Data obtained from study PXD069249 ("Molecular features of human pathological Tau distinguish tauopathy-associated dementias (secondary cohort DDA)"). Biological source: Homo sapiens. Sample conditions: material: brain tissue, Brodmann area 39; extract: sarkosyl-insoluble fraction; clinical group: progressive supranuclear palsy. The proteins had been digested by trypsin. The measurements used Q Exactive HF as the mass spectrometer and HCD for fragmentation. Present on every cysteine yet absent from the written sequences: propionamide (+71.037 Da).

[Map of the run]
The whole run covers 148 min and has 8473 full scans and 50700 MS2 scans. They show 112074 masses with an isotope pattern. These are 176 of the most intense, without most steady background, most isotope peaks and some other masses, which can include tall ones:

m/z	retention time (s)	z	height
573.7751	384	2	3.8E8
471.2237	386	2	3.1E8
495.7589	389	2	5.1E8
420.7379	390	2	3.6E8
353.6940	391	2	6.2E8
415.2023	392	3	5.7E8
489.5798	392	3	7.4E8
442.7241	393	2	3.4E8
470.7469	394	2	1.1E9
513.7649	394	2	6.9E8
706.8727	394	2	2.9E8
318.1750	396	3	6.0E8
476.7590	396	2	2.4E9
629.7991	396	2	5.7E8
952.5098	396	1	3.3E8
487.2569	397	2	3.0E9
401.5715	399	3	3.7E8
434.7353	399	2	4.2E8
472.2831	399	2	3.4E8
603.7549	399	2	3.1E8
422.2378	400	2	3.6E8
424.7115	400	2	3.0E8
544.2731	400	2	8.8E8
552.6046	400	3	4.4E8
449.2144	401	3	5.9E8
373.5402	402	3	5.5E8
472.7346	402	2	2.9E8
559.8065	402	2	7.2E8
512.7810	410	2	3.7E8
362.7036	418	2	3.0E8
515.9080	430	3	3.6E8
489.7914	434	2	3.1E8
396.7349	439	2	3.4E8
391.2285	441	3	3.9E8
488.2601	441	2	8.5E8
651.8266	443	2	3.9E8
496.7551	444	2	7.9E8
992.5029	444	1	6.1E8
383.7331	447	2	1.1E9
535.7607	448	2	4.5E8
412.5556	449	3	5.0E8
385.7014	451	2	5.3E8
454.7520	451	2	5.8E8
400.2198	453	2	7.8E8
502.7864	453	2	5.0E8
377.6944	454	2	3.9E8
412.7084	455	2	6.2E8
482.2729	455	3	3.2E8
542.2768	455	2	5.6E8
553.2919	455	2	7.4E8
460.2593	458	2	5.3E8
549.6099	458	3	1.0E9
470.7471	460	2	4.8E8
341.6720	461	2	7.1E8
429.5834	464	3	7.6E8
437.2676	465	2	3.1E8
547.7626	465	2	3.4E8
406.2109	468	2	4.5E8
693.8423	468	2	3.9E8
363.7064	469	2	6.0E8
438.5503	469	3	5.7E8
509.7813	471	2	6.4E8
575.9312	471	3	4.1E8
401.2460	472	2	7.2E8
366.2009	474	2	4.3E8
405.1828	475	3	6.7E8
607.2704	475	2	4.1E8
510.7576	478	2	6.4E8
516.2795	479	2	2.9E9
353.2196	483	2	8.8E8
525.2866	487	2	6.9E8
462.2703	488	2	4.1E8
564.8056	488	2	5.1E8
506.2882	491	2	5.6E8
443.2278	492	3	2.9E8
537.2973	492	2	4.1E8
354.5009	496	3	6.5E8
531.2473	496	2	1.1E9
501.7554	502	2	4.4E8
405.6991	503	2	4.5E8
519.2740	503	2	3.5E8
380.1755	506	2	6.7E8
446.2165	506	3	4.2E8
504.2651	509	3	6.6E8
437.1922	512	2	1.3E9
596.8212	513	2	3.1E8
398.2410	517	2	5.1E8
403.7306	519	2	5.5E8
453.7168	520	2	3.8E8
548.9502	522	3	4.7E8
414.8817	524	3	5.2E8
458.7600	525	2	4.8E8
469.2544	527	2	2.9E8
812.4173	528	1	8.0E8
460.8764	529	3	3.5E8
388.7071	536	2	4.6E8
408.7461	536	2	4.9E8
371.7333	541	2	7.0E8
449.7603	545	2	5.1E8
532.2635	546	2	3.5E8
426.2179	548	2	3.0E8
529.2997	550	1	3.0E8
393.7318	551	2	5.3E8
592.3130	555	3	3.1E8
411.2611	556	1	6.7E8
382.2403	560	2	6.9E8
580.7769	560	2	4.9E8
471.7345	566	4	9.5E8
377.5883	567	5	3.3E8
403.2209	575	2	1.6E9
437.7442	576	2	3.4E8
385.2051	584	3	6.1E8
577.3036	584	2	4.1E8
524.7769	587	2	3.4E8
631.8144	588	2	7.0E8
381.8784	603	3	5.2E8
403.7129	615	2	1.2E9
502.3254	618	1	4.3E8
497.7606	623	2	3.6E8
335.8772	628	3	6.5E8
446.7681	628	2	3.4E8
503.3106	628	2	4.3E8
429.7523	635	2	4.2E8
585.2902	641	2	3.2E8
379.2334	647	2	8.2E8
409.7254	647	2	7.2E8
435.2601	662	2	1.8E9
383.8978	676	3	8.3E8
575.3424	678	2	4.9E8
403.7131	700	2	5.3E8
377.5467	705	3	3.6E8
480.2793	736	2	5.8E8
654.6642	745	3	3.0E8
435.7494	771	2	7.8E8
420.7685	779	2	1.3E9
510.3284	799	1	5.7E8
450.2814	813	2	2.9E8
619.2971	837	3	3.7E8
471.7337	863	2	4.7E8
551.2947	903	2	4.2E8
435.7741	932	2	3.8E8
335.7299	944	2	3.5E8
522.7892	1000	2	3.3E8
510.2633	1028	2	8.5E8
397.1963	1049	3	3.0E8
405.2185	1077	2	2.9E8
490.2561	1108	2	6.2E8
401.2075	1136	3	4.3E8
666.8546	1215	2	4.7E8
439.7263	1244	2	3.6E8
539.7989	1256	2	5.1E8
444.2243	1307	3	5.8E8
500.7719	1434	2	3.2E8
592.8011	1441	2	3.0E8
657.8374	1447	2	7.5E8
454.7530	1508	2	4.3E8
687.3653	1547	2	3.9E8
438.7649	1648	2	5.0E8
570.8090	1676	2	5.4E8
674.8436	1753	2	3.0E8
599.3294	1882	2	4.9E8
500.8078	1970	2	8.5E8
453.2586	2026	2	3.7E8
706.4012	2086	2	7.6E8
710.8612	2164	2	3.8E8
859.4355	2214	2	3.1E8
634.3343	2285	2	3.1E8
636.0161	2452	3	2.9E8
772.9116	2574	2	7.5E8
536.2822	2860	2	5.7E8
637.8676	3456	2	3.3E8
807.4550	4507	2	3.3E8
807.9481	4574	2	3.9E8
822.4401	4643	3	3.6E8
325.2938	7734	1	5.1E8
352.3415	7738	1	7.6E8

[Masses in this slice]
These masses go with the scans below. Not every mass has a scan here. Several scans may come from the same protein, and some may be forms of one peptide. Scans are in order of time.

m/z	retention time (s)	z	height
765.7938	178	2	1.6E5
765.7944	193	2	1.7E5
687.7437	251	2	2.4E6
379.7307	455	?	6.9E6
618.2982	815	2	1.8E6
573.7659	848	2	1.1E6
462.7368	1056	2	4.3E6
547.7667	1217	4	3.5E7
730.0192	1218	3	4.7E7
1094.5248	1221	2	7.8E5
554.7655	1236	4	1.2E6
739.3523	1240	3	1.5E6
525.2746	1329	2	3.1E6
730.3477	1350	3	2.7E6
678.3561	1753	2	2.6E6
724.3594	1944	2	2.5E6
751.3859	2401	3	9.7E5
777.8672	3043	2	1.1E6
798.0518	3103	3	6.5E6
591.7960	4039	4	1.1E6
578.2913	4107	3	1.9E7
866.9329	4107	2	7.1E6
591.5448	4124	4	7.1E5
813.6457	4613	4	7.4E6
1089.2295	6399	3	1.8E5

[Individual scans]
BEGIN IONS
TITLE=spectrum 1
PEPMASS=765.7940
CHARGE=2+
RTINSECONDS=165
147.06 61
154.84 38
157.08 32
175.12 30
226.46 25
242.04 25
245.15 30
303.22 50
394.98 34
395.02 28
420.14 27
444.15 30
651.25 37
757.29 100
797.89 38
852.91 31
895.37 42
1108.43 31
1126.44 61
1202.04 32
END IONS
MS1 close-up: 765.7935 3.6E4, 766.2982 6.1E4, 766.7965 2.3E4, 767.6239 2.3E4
Annotation: 175.12 = y1, 303.22 = y2, 895.37 = y6, 1126.44 = y8, 1108.43 = y8-H2O, 444.15 = b4-H2O, 757.29 = parent-NH3++
Best hit: ETCGCCDCEKR
How sure: fairly high, 90%
Could also be: none

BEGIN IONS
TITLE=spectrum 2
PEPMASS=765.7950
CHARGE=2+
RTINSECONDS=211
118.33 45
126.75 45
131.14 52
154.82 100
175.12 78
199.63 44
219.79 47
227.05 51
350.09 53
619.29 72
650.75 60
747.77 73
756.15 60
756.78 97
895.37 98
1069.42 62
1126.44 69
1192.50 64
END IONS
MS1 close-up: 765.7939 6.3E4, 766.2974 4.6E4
Same precursor as scan 1. Recurring here: that scan's y1, y6 and y8.
Annotation: 175.12 = y1, 895.37 = y6, 1069.42 = y7, 1126.44 = y8, 650.75 = y9++, 756.78 = parent-H2O++
Best hit: ETCGCCDCEKR
How sure: high, 99%
Could also be: none

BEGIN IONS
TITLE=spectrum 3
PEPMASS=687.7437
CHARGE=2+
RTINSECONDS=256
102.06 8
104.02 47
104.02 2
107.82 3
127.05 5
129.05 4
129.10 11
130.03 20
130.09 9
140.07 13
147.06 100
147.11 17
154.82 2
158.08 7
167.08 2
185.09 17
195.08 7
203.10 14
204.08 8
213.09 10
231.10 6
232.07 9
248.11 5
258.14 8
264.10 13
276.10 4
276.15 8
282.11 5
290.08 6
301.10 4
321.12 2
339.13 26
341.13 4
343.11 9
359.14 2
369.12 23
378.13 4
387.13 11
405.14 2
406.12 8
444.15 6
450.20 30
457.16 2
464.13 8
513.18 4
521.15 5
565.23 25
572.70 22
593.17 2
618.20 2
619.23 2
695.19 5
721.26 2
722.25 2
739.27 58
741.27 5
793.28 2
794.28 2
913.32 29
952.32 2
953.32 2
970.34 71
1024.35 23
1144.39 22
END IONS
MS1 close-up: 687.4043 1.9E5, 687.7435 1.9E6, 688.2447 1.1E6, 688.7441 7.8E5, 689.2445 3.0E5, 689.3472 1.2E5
Relative to scan 1, the neutral mass is about 156.10 Da lighter. Shifted by that mass: that scan's y2 to 147.11 (y1 here), y6 to 739.27 (y5 here), y8 to 970.34 (y7 here).
Annotation: 147.11 = y1, 276.15 = y2, 450.20 = y3, 565.23 = y4, 739.27 = y5, 913.32 = y6, 457.16 = y6++, 970.34 = y7, 1144.39 = y8, 572.70 = y8++, 231.10 = b2, 405.14 = b3, 129.10 = y1-H2O, 130.09 = y1-NH3, 258.14 = y2-H2O, 721.26 = y5-H2O, 722.25 = y5-NH3, 952.32 = y7-H2O, 953.32 = y7-NH3, 213.09 = b2-H2O, 387.13 = b3-H2O, 444.15 = b4-H2O, 618.20 = b5-H2O, 102.06 = a1, 203.10 = a2, 204.08 = CG-CO internal, 232.07 = CG internal, 248.11 = TC-CO internal, 276.10 = TC internal, 290.08 = CD internal, 406.12 = CGC internal, 464.13 = CCD internal, 521.15 = GCCD internal, 593.17 = CDCE internal
Best hit: ETCGCCDCEK
How sure: high, 99%
Could also be: none

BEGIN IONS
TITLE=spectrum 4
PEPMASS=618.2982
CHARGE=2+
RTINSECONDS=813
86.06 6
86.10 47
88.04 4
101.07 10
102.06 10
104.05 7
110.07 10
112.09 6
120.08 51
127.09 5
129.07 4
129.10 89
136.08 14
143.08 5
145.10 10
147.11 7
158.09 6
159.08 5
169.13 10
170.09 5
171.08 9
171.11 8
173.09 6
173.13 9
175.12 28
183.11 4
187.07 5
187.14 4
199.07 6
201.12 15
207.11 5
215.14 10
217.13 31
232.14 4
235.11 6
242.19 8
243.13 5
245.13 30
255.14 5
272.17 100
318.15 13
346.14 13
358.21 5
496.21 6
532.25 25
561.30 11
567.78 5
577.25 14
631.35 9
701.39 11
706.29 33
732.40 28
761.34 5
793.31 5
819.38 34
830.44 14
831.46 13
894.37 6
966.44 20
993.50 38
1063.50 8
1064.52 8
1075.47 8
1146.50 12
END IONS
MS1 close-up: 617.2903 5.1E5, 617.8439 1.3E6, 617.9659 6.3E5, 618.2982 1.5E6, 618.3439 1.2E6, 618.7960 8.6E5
Annotation: 175.12 = y1, 232.14 = y2, 577.25 = y5, 706.29 = y6, 819.38 = y7, 966.44 = y8, 1063.50 = y9, 532.25 = y9++, 173.09 = b2, 158.09 = y1-NH3, 145.10 = a2, 358.21 = PFI internal, 86.10 = imm L/I, 102.06 = imm E, 112.09 = imm R-NH3, 120.08 = imm F
Best hit: ATPFIECNGGR
How sure: high, 99%
Could also be: none

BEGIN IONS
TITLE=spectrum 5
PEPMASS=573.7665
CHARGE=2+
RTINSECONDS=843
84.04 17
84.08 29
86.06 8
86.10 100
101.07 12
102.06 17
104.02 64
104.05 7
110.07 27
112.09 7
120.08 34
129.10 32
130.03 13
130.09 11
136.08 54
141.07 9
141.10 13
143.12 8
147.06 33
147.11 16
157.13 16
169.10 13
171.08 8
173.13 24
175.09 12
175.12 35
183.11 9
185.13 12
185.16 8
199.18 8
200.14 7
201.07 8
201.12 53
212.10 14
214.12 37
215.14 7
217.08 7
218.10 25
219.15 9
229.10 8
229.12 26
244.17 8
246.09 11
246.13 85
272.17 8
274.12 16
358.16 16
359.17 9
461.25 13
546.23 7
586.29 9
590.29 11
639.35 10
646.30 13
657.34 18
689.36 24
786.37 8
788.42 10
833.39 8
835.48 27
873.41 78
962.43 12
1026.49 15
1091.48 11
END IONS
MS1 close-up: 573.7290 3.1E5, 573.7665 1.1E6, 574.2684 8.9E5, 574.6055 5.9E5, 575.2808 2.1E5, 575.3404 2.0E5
Annotation: 175.12 = y1, 586.29 = y4, 657.34 = y5, 786.37 = y6, 873.41 = y7, 274.12 = b2, 147.06 = a1, 246.13 = a2, 84.04 = imm E-H2O, 102.06 = imm E, 112.09 = imm R-NH3, 120.08 = imm F, 136.08 = imm Y
Best hit: CVSEATFYR
How sure: high, 99%
Could also be: none

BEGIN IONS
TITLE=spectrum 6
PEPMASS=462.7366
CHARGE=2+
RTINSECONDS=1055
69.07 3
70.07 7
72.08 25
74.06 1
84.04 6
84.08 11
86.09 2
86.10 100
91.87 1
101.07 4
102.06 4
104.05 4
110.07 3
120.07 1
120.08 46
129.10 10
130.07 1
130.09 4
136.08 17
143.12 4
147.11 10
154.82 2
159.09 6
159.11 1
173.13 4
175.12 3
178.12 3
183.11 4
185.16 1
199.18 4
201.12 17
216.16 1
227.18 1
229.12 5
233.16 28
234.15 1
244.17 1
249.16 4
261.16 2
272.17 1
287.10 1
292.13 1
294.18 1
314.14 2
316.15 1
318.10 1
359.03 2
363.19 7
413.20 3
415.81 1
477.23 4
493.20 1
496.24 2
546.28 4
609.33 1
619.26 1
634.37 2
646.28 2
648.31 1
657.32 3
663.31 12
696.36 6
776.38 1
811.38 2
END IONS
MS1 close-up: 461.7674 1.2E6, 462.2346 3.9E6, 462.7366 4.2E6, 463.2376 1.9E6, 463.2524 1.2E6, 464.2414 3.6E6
Annotation: 147.11 = y1, 294.18 = y2, 496.24 = y4, 609.33 = y5, 696.36 = y6, 811.38 = y7, 229.12 = b2, 316.15 = b3, 129.10 = y1-H2O, 130.09 = y1-NH3, 201.12 = a2, 84.08 = imm K-NH3, 86.10 = imm L/I, 120.08 = imm F
Best hit: IDSLS(fo)SFK
How sure: very low, 35%
Could also be: IDSLSS(fo)FK, very low, 35%

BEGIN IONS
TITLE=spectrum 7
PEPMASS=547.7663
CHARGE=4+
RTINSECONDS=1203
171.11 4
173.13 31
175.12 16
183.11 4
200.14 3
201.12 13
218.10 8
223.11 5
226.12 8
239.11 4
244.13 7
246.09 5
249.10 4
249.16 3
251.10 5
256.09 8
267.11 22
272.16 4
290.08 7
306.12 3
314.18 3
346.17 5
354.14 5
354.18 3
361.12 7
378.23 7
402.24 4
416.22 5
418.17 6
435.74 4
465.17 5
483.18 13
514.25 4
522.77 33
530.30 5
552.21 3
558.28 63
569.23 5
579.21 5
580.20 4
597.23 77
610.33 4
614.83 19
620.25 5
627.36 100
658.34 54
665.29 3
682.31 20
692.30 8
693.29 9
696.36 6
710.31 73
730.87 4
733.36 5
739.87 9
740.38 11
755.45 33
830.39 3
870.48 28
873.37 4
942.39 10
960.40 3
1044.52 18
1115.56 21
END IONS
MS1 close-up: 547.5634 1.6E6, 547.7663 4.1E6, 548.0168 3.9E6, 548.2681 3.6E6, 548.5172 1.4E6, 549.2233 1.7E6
Annotation: 175.12 = y1, 402.24 = y3, 530.30 = y4, 627.36 = y5, 314.18 = y5++, 755.45 = y6, 378.23 = y6++, 870.48 = y7, 435.74 = y7++, 1044.52 = y8, 522.77 = y8++, 1115.56 = y9, 558.28 = y9++, 614.83 = y10++, 658.34 = y11++, 739.87 = y12++, 267.11 = b2, 354.14 = b3, 483.18 = b4, 597.23 = b5, 710.31 = b6, 873.37 = b7, 960.40 = b8, 610.33 = y5-NH3, 514.25 = y8-NH3++, 730.87 = y12-H2O++, 249.10 = b2-H2O, 465.17 = b4-H2O, 579.21 = b5-H2O, 580.20 = b5-NH3, 692.30 = b6-H2O, 693.29 = b6-NH3, 942.39 = b8-H2O, 239.11 = a2, 569.23 = a5, 682.31 = a6, 173.13 = SI-CO internal, 183.11 = SI-H2O internal, 201.12 = SI internal, 218.10 = AC-CO internal, 223.11 = YS-CO internal, 226.12 = PQ internal, 244.13 = DK internal, 246.09 = AC internal, 251.10 = YS internal, 272.16 = SIA internal, 290.08 = CD internal, 354.18 = PQQ internal, 361.12 = ACD internal, 418.17 = CDK internal, 740.38 = y12++ iso1
Best hit: HESENLYSIACDKPQQVR
How sure: high, 99%
Could also be: none

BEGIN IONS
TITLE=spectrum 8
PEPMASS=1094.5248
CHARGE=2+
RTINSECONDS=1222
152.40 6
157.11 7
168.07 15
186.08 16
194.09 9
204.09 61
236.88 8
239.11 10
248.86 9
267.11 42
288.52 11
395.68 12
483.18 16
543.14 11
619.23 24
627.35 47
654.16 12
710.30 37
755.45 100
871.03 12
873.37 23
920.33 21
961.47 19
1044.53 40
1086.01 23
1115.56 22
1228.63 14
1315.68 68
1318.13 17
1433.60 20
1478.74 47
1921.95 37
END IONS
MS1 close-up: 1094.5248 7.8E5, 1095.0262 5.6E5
The same neutral mass as scan 7, in a different charge state and at about the same time. Recurring here: scan 7's b2, b4, b6, b7, y5, y6, y8 and y9.
Annotation: 627.35 = y5, 755.45 = y6, 1044.53 = y8, 1115.56 = y9, 1228.63 = y10, 1315.68 = y11, 1478.74 = y12, 1921.95 = y16, 961.47 = y16++, 267.11 = b2, 483.18 = b4, 710.30 = b6, 873.37 = b7, 1433.60 = b12, 239.11 = a2, 1086.01 = parent-NH3++
Best hit: HESENLYSIACDKPQQVR
How sure: high, 99%
Could also be: none

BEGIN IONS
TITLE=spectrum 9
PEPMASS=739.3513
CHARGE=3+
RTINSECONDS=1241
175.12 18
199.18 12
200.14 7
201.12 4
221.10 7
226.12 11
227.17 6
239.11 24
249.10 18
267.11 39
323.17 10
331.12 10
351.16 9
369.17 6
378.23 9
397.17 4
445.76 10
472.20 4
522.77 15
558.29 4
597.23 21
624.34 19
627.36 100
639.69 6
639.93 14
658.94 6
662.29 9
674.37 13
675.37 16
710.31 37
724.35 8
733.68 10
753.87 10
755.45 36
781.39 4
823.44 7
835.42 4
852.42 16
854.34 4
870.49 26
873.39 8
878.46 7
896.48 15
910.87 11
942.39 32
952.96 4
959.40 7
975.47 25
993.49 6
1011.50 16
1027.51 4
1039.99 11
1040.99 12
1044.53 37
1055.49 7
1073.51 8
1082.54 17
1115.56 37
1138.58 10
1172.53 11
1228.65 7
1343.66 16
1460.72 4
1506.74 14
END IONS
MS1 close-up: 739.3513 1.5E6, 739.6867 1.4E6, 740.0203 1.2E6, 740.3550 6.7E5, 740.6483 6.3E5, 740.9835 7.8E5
Compared with scan 7, this peptide measures about 28.00 Da heavier. The peaks in common include scan 7's y5, y6, y6++, y7, y8, y8++, y9 and y9++. Moved by the same mass, divided by the ion's charge: scan 7's y12++ to 753.87.
Annotation: 175.12 = y1, 627.36 = y5, 755.45 = y6, 378.23 = y6++, 870.49 = y7, 1044.53 = y8, 522.77 = y8++, 1115.56 = y9, 558.29 = y9++, 1228.65 = y10, 1343.66 = y11, 1506.74 = y12, 753.87 = y12++, 975.47 = y16++, 1039.99 = y17++, 267.11 = b2, 597.23 = b5, 710.31 = b6, 873.39 = b7, 1172.53 = b10, 1027.51 = y8-NH3, 249.10 = b2-H2O, 239.11 = a2, 733.68 = parent-NH3+++, 226.12 = PQ internal, 331.12 = SEN internal
Best hit: HESENLYS(fo)IACDKPQQVR
How sure: fairly high, 90%
Could also be: none

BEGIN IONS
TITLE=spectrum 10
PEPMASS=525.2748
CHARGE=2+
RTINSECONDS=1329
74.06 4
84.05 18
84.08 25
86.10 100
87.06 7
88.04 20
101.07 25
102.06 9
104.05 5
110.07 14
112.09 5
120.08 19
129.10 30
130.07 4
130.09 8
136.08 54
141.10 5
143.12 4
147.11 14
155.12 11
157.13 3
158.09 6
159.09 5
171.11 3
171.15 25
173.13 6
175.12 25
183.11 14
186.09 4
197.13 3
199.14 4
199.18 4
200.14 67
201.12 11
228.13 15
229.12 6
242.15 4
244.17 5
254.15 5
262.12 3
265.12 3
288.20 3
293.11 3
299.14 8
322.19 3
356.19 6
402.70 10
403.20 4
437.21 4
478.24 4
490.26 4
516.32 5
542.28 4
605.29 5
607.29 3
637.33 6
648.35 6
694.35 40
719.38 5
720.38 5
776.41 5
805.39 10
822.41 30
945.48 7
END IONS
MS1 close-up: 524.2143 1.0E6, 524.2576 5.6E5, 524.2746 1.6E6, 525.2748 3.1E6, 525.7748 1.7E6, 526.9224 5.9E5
Annotation: 175.12 = y1, 322.19 = y2, 437.21 = y3, 637.33 = y5, 694.35 = y6, 822.41 = y7, 228.13 = b2, 356.19 = b3, 158.09 = y1-NH3, 805.39 = y7-NH3, 402.70 = y7-H2O++, 403.20 = y7-NH3++, 87.06 = a1, 200.14 = a2, 143.12 = GI-CO internal, 171.11 = GI internal, 173.13 = IS-CO internal, 183.11 = IS-H2O internal, 186.09 = QG internal, 201.12 = IS internal, 242.15 = LQ internal, 84.05 = imm Q-NH3, 86.10 = imm L/I, 101.07 = imm Q, 112.09 = imm R-NH3, 120.08 = imm F
Best hit: NLQGISS(fo)FR
How sure: fairly high, 85%
Could also be: none

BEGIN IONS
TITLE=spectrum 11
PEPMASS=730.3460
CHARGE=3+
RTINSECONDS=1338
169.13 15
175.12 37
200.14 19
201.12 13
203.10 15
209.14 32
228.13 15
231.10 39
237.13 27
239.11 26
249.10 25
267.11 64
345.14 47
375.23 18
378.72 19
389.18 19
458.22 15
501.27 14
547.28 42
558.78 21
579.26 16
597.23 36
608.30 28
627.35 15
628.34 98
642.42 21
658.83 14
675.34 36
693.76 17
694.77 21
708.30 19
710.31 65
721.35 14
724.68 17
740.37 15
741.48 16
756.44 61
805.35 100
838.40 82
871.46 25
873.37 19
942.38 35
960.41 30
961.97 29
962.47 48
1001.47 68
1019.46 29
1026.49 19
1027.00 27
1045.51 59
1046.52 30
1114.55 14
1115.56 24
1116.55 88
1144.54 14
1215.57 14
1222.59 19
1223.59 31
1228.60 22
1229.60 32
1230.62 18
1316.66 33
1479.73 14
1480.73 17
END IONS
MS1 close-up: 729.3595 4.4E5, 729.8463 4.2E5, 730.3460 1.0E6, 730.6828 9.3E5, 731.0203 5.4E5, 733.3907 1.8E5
Annotation: 175.12 = y1, 628.34 = y5, 756.44 = y6, 378.72 = y6++, 871.46 = y7, 1045.51 = y8, 1116.55 = y9, 558.78 = y9++, 1316.66 = y11, 658.83 = y11++, 1479.73 = y12, 740.37 = y12++, 961.97 = y16++, 1026.49 = y17++, 267.11 = b2, 597.23 = b5, 710.31 = b6, 873.37 = b7, 960.41 = b8, 1144.54 = b10, 249.10 = b2-H2O, 942.38 = b8-H2O, 708.30 = b12-H2O++, 239.11 = a2, 724.68 = parent-NH3+++, 200.14 = NL-CO internal, 201.12 = SI internal, 228.13 = NL internal, 962.47 = y16++ iso1, 1027.00 = y17++ iso1, 1480.73 = y12 iso1
Best hit: HESENLYSIACDKPQQ(deam)VR
How sure: low, 50%
Could also be: HESENLYSIACDKPQ(deam)QVR, low, 45%

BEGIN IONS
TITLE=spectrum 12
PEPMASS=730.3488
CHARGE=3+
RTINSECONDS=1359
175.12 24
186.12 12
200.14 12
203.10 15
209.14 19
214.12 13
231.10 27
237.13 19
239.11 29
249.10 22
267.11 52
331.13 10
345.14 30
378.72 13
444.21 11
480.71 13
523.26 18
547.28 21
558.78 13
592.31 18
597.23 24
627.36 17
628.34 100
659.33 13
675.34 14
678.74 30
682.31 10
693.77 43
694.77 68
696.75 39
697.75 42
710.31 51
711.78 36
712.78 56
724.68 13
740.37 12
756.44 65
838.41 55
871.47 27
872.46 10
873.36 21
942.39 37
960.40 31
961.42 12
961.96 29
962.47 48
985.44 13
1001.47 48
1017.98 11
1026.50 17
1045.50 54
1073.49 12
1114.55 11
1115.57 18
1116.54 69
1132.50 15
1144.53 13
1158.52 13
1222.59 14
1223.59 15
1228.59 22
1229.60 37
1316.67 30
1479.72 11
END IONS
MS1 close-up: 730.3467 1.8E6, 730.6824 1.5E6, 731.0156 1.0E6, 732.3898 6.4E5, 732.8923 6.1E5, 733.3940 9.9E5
Annotation: 175.12 = y1, 628.34 = y5, 756.44 = y6, 378.72 = y6++, 871.47 = y7, 1045.50 = y8, 523.26 = y8++, 1116.54 = y9, 558.78 = y9++, 1316.67 = y11, 1479.72 = y12, 740.37 = y12++, 961.96 = y16++, 1026.50 = y17++, 267.11 = b2, 597.23 = b5, 710.31 = b6, 873.36 = b7, 960.40 = b8, 480.71 = b8++, 1073.49 = b9, 1144.53 = b10, 1017.98 = y17-NH3++, 249.10 = b2-H2O, 942.39 = b8-H2O, 239.11 = a2, 682.31 = a6, 724.68 = parent-NH3+++, 331.13 = SEN internal, 444.21 = SENL internal, 962.47 = y16++ iso1
Best hit: HESENLYSIACDKPQQ(deam)VR
How sure: low, 50%
Could also be: HESENLYSIACDKPQ(deam)QVR, low, 45%

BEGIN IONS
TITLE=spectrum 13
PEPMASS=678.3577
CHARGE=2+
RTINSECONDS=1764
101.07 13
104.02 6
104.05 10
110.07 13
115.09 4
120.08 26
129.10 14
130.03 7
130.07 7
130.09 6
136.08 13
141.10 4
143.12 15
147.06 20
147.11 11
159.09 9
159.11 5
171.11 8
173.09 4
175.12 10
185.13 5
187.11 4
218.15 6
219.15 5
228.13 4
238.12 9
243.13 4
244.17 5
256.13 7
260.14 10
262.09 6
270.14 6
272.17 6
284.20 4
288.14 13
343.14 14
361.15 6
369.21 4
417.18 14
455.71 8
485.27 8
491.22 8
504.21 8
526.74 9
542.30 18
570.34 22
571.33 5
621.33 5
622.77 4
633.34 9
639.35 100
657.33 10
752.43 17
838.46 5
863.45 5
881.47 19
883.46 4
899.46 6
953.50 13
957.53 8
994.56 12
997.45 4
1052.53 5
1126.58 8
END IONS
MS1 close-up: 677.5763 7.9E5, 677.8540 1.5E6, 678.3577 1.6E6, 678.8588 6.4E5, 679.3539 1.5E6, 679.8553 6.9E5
Annotation: 147.11 = y1, 244.17 = y2, 485.27 = y5, 639.35 = y7, 752.43 = y8, 881.47 = y9, 994.56 = y10, 187.11 = b2, 361.15 = b3, 129.10 = y1-H2O, 130.09 = y1-NH3, 621.33 = y7-H2O, 343.14 = b3-H2O, 159.11 = a2, 417.18 = CLE internal, 504.21 = SCLE internal
Best hit: VSCLEIPGPSGPK with an M+1 precursor
How sure: high, 99%
Could also be: none

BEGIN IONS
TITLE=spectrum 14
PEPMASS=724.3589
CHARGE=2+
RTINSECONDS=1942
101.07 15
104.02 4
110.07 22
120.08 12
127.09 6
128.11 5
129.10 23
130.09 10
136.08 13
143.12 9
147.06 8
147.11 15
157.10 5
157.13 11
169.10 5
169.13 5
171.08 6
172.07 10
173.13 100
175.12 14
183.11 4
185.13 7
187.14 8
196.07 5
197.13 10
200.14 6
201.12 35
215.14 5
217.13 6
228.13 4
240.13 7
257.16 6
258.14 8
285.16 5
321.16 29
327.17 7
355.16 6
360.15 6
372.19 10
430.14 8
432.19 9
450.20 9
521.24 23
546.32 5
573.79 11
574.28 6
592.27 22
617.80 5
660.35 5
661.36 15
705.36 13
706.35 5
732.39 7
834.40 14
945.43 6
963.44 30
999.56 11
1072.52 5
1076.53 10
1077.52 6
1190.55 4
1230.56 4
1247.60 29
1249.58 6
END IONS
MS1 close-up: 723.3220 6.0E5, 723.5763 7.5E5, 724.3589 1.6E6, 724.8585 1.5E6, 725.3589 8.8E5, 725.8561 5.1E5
Annotation: 147.11 = y1, 321.16 = y2, 450.20 = y3, 521.24 = y4, 592.27 = y5, 705.36 = y6, 834.40 = y7, 963.44 = y8, 1076.53 = y9, 1247.60 = y11, 201.12 = b2, 258.14 = b3, 372.19 = b4, 129.10 = y1-H2O, 130.09 = y1-NH3, 432.19 = y3-H2O, 945.43 = y8-H2O, 1230.56 = y11-NH3, 183.11 = b2-H2O, 240.13 = b3-H2O, 355.16 = b4-NH3, 173.13 = a2, 157.10 = VG internal, 157.13 = LA-CO internal, 172.07 = GN internal, 185.13 = LA internal, 200.14 = NI-CO internal, 228.13 = NI internal, 285.16 = GNI internal
Best hit: TVGNIEELAAECK
How sure: high, 99%
Could also be: none

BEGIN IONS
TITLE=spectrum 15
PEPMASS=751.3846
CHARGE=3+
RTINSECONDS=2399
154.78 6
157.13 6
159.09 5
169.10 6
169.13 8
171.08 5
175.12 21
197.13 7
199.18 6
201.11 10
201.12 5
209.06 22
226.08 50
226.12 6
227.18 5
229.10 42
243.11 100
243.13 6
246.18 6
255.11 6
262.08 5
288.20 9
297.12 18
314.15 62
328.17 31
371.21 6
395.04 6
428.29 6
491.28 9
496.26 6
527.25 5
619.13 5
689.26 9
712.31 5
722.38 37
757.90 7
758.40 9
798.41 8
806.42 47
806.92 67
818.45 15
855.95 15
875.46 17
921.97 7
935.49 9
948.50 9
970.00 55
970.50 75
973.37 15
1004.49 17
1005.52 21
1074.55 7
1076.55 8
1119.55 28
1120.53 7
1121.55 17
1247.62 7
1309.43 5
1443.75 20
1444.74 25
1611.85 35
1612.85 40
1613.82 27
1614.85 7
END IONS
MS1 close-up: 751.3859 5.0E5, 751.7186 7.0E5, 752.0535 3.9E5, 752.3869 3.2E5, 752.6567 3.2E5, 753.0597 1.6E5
Annotation: 246.18 = y2, 491.28 = y5, 818.45 = y8, 875.46 = y9, 1004.49 = y10, 1119.55 = y11, 1247.62 = y12, 1443.75 = y14, 722.38 = y14++, 757.90 = y15++, 1611.85 = y16, 806.42 = y16++, 855.95 = y17++, 970.00 = y19++, 243.11 = b2, 314.15 = b3, 1005.52 = b10, 226.08 = b2-NH3, 297.12 = b3-NH3, 169.10 = AP internal, 169.13 = VP-CO internal, 197.13 = VP internal, 201.11 = PM-CO internal, 229.10 = PM internal, 328.17 = PMV internal, 496.26 = PMVPA internal, 806.92 = y16++ iso1, 970.50 = y19++ iso1, 1612.85 = y16 iso1
Best hit: NQAPMVPAPVKDEGPMVSASVK
How sure: high, 99%
Could also be: none

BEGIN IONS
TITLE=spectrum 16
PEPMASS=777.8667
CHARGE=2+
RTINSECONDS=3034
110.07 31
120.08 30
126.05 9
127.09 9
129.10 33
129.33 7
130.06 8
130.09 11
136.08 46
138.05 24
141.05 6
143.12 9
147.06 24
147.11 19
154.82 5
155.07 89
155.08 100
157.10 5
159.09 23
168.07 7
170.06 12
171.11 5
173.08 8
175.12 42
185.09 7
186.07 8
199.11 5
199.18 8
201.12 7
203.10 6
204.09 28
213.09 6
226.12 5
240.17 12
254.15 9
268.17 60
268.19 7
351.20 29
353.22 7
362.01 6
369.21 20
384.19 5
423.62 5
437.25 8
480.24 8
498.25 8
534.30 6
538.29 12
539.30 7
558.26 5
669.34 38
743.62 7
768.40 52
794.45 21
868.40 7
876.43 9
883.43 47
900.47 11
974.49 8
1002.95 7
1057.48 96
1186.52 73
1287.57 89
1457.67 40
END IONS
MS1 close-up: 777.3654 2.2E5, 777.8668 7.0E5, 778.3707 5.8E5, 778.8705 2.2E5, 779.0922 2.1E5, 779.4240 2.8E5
Annotation: 175.12 = y1, 437.25 = y3, 538.29 = y4, 669.34 = y5, 768.40 = y6, 883.43 = y7, 1057.48 = y8, 1186.52 = y9, 1287.57 = y10, 1457.67 = y12, 155.08 = b2, 268.17 = b3, 369.21 = b4, 498.25 = b5, 351.20 = b4-H2O, 480.24 = b5-H2O, 127.09 = a2, 240.17 = a3, 143.12 = GL-CO internal, 171.11 = GL internal, 136.08 = imm Y
Best hit: PGLTECDVMTYVR
How sure: high, 99%
Could also be: none

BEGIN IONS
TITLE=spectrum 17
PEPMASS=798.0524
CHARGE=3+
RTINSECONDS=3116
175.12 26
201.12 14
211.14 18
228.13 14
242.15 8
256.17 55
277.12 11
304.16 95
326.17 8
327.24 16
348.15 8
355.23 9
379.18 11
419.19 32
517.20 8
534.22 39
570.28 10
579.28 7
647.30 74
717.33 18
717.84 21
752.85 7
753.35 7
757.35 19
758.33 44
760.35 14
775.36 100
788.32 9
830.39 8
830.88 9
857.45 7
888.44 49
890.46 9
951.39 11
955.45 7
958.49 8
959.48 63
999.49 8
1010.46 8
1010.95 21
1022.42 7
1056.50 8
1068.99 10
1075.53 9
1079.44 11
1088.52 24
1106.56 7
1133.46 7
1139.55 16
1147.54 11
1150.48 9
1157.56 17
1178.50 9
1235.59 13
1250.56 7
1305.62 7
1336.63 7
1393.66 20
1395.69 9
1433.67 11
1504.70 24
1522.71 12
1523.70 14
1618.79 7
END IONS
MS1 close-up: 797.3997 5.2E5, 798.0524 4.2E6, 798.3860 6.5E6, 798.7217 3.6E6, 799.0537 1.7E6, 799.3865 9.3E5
Annotation: 175.12 = y1, 304.16 = y2, 419.19 = y3, 534.22 = y4, 647.30 = y5, 775.36 = y6, 888.44 = y7, 959.48 = y8, 1088.52 = y9, 1235.59 = y10, 1336.63 = y11, 1393.66 = y12, 1522.71 = y13, 830.39 = y14++, 1068.99 = y18++, 256.17 = b3, 355.23 = b4, 999.49 = b9, 1056.50 = b10, 1157.56 = b11, 579.28 = b11++, 1433.67 = b13, 717.33 = b13++, 1504.70 = b14, 752.85 = b14++, 757.35 = y6-H2O, 758.33 = y6-NH3, 379.18 = y6-H2O++, 1010.46 = y17-H2O++, 1010.95 = y17-NH3++, 1139.55 = b11-H2O, 570.28 = b11-H2O++, 327.24 = a4, 228.13 = VQ internal, 242.15 = IQ internal, 277.12 = FE internal, 348.15 = FEA internal, 517.20 = YSHE internal, 717.84 = b13++ iso1, 753.35 = b14++ iso1, 1523.70 = y13 iso1
Best hit: VGVVQYSHEGTFEAIQLDDER
How sure: high, 99%
Could also be: none

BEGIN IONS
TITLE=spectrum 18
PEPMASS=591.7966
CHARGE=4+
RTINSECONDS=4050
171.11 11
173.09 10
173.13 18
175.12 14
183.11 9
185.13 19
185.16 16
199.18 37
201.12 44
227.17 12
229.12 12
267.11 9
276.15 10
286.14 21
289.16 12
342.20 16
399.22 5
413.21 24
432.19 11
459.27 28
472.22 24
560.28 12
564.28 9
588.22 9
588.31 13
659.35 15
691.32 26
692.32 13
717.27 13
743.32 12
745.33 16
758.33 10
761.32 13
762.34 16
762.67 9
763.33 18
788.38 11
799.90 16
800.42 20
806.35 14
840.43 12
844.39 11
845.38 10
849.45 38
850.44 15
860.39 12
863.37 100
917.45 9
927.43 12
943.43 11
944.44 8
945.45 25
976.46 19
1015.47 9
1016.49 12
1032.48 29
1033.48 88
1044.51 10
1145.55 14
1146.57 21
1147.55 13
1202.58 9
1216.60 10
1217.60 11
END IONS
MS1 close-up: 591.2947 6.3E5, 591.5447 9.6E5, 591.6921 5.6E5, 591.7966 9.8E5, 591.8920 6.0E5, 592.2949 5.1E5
Annotation: 276.15 = y2, 413.21 = y3, 560.28 = y4, 691.32 = y5, 806.35 = y6, 863.37 = y7, 432.19 = y7++, 976.46 = y8, 1033.48 = y9, 1146.57 = y10, 1217.60 = y11, 185.13 = b2, 745.33 = b6, 844.39 = b7, 945.45 = b8, 1044.51 = b9, 1145.55 = b10, 1216.60 = b11, 1015.47 = y9-H2O, 800.42 = y15-H2O++, 927.43 = b8-H2O, 564.28 = b10-H2O++, 917.45 = a8, 171.11 = IG internal, 173.09 = TA internal, 173.13 = VT-CO internal, 183.11 = VT-H2O internal, 201.12 = VT internal, 267.11 = HE internal, 286.14 = IGD internal
Best hit: ALCDRDVTVTAIGIGDMFHEK with an M+2 precursor
How sure: high, 99%
Could also be: none

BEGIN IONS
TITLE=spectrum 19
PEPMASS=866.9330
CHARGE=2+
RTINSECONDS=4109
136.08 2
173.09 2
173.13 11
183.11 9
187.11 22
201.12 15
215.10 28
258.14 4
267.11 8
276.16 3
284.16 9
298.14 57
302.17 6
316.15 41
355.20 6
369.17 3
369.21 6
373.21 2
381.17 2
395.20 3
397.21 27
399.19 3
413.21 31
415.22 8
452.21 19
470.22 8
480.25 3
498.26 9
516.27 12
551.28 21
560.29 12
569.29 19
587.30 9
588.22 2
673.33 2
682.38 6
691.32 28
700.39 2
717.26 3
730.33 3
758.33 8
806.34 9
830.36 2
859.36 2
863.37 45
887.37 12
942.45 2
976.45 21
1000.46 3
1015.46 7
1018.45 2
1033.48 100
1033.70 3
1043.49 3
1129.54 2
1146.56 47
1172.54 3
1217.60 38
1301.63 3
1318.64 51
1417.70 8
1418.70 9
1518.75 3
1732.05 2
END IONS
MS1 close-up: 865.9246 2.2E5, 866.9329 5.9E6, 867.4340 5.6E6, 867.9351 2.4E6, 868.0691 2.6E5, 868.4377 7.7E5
Annotation: 276.16 = y2, 413.21 = y3, 691.32 = y5, 806.34 = y6, 863.37 = y7, 976.45 = y8, 1033.48 = y9, 1146.56 = y10, 1217.60 = y11, 1318.64 = y12, 1417.70 = y13, 1518.75 = y14, 215.10 = b2, 316.15 = b3, 415.22 = b4, 516.27 = b5, 587.30 = b6, 700.39 = b7, 258.14 = y2-H2O, 395.20 = y3-H2O, 1015.46 = y9-H2O, 1129.54 = y10-NH3, 1301.63 = y12-NH3, 298.14 = b3-H2O, 397.21 = b4-H2O, 498.26 = b5-H2O, 569.29 = b6-H2O, 682.38 = b7-H2O, 187.11 = a2, 173.09 = TA internal, 173.13 = VT-CO internal, 183.11 = VT-H2O internal, 201.12 = VT internal, 267.11 = HE internal, 284.16 = TVT-H2O internal, 302.17 = TVT internal, 373.21 = TVTA internal, 1418.70 = y13 iso1
Best hit: DVTVTAIGIGDMFHEK
How sure: high, 99%
Could also be: none

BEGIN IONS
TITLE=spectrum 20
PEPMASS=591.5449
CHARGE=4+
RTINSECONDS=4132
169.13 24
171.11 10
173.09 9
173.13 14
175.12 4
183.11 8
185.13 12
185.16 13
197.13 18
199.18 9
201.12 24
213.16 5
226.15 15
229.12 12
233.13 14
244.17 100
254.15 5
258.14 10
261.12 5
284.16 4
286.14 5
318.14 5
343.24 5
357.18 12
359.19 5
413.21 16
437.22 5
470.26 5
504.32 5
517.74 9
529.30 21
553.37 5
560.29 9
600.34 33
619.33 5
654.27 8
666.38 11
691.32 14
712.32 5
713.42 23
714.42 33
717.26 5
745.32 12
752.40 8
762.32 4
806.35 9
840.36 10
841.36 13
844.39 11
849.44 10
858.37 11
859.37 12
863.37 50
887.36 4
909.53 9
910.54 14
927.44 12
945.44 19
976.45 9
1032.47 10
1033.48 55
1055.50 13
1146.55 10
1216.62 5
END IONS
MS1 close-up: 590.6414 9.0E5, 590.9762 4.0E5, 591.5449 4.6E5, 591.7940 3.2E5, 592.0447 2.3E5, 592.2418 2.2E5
Annotation: 413.21 = y3, 560.29 = y4, 691.32 = y5, 806.35 = y6, 863.37 = y7, 976.45 = y8, 1033.48 = y9, 1146.55 = y10, 185.13 = b2, 745.32 = b6, 844.39 = b7, 945.44 = b8, 1216.62 = b11, 258.14 = y2-H2O, 927.44 = b8-H2O, 286.14 = IGD internal
Best hit: ALCDRDVTVTAIGIGDMFHEK with an M+1 precursor
How sure: high, 99%
Could also be: none

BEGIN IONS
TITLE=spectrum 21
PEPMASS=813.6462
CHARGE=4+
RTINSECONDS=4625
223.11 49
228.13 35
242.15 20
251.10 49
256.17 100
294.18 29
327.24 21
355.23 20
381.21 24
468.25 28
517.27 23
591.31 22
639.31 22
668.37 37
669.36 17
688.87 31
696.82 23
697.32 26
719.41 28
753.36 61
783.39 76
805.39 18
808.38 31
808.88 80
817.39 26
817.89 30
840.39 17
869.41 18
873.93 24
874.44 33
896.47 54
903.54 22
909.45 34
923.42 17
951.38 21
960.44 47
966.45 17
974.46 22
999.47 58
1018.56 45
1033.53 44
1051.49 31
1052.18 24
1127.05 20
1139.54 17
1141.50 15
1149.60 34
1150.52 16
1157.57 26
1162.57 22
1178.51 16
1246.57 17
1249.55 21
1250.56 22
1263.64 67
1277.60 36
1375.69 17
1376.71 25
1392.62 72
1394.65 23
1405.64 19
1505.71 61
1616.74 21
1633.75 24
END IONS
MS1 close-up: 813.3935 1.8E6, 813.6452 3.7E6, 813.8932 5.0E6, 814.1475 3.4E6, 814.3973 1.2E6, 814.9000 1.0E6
Annotation: 294.18 = y2, 381.21 = y3, 468.25 = y4, 668.37 = y6, 783.39 = y7, 896.47 = y8, 591.31 = y10++, 817.89 = y14++, 874.44 = y15++, 1127.05 = y20++, 840.39 = y22+++, 869.41 = y23+++, 966.45 = y25+++, 1051.49 = y28+++, 256.17 = b3, 355.23 = b4, 999.47 = b9, 1157.57 = b11, 1139.54 = b11-H2O, 327.24 = a4
Best hit: VGVVQYSHEGTFEAIQLD(-h2o)DERIDSLSSFK
How sure: low, 40%
Could also be: VGVVQYSHEGTFEAIQLDD(-h2o)ERIDSLSSFK, low, 40%

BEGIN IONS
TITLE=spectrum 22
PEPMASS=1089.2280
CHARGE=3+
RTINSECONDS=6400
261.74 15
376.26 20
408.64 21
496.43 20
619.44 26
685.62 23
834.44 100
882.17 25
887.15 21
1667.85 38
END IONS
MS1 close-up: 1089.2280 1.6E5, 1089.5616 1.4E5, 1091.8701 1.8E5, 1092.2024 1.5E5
Annotation: nothing assigned
Best hit: ERASFITPVP(ox)GGVGPMTVAMLMQSTVESAKR with an M+2 precursor
How sure: very low, 35%
Could also be: ERASFITPVPGGVGPMTVAMLM(ox)QSTVESAKR with an M+2 precursor, very low, 5%; ERASFITPVPGGVGPMTVAM(ox)LMQSTVESAKR with an M+2 precursor, very low, 5%; ERASFITPVPGGVGPM(ox)TVAMLMQSTVESAKR with an M+2 precursor, very low, 5%

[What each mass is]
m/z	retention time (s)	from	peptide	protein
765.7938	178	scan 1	ETCGCCDCEKR	COL6A2
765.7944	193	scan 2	ETCGCCDCEKR	COL6A2
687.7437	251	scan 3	ETCGCCDCEK	COL6A2
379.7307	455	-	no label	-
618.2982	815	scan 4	ATPFIECNGGR	COL4A2
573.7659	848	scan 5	CVSEATFYR	KIAA0513
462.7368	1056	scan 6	IDSLS(fo)SFK (only a guess)	COL6A2, if the peptide is right
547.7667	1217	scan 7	HESENLYSIACDKPQQVR	COL6A2
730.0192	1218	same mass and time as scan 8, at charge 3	HESENLYSIACDKPQQVR	COL6A2
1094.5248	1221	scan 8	HESENLYSIACDKPQQVR	COL6A2
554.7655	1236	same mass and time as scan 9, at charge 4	HESENLYS(fo)IACDKPQQVR	COL6A2
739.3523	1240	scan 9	HESENLYS(fo)IACDKPQQVR	COL6A2
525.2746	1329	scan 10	NLQGISS(fo)FR	COL6A2
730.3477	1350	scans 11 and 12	HESENLYSIACDKPQQ(deam)VR (site uncertain)	COL6A2
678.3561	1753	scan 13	VSCLEIPGPSGPK with an M+1 precursor	COL6A2
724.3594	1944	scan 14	TVGNIEELAAECK	DHRS11
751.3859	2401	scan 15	NQAPMVPAPVKDEGPMVSASVK	MAP6
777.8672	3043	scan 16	PGLTECDVMTYVR	COL6A2
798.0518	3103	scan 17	VGVVQYSHEGTFEAIQLDDER	COL6A2
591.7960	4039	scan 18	ALCDRDVTVTAIGIGDMFHEK with an M+2 precursor	COL6A2
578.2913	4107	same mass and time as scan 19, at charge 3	DVTVTAIGIGDMFHEK	COL6A2
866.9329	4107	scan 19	DVTVTAIGIGDMFHEK	COL6A2
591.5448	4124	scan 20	ALCDRDVTVTAIGIGDMFHEK with an M+1 precursor	COL6A2
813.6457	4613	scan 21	VGVVQYSHEGTFEAIQLD(-h2o)DERIDSLSSFK (site uncertain)	COL6A2
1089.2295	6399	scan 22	ERASFITPVP(ox)GGVGPMTVAMLMQSTVESAKR with an M+2 precursor (only a guess)	MTHFD1, if the peptide is right

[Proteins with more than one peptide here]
- Scans 1, 2, 3, 7, 8, 9, 10, 11, 12, 13, 16, 17, 18, 19, 20 and 21: 10 peptides of Collagen alpha-2(VI) chain (COL6A2, P12110). These scans cover residues 121-129, 249-261, 587-610, 660-688 and 746-784 of its 1019 residues. Scan 6 may belong here too.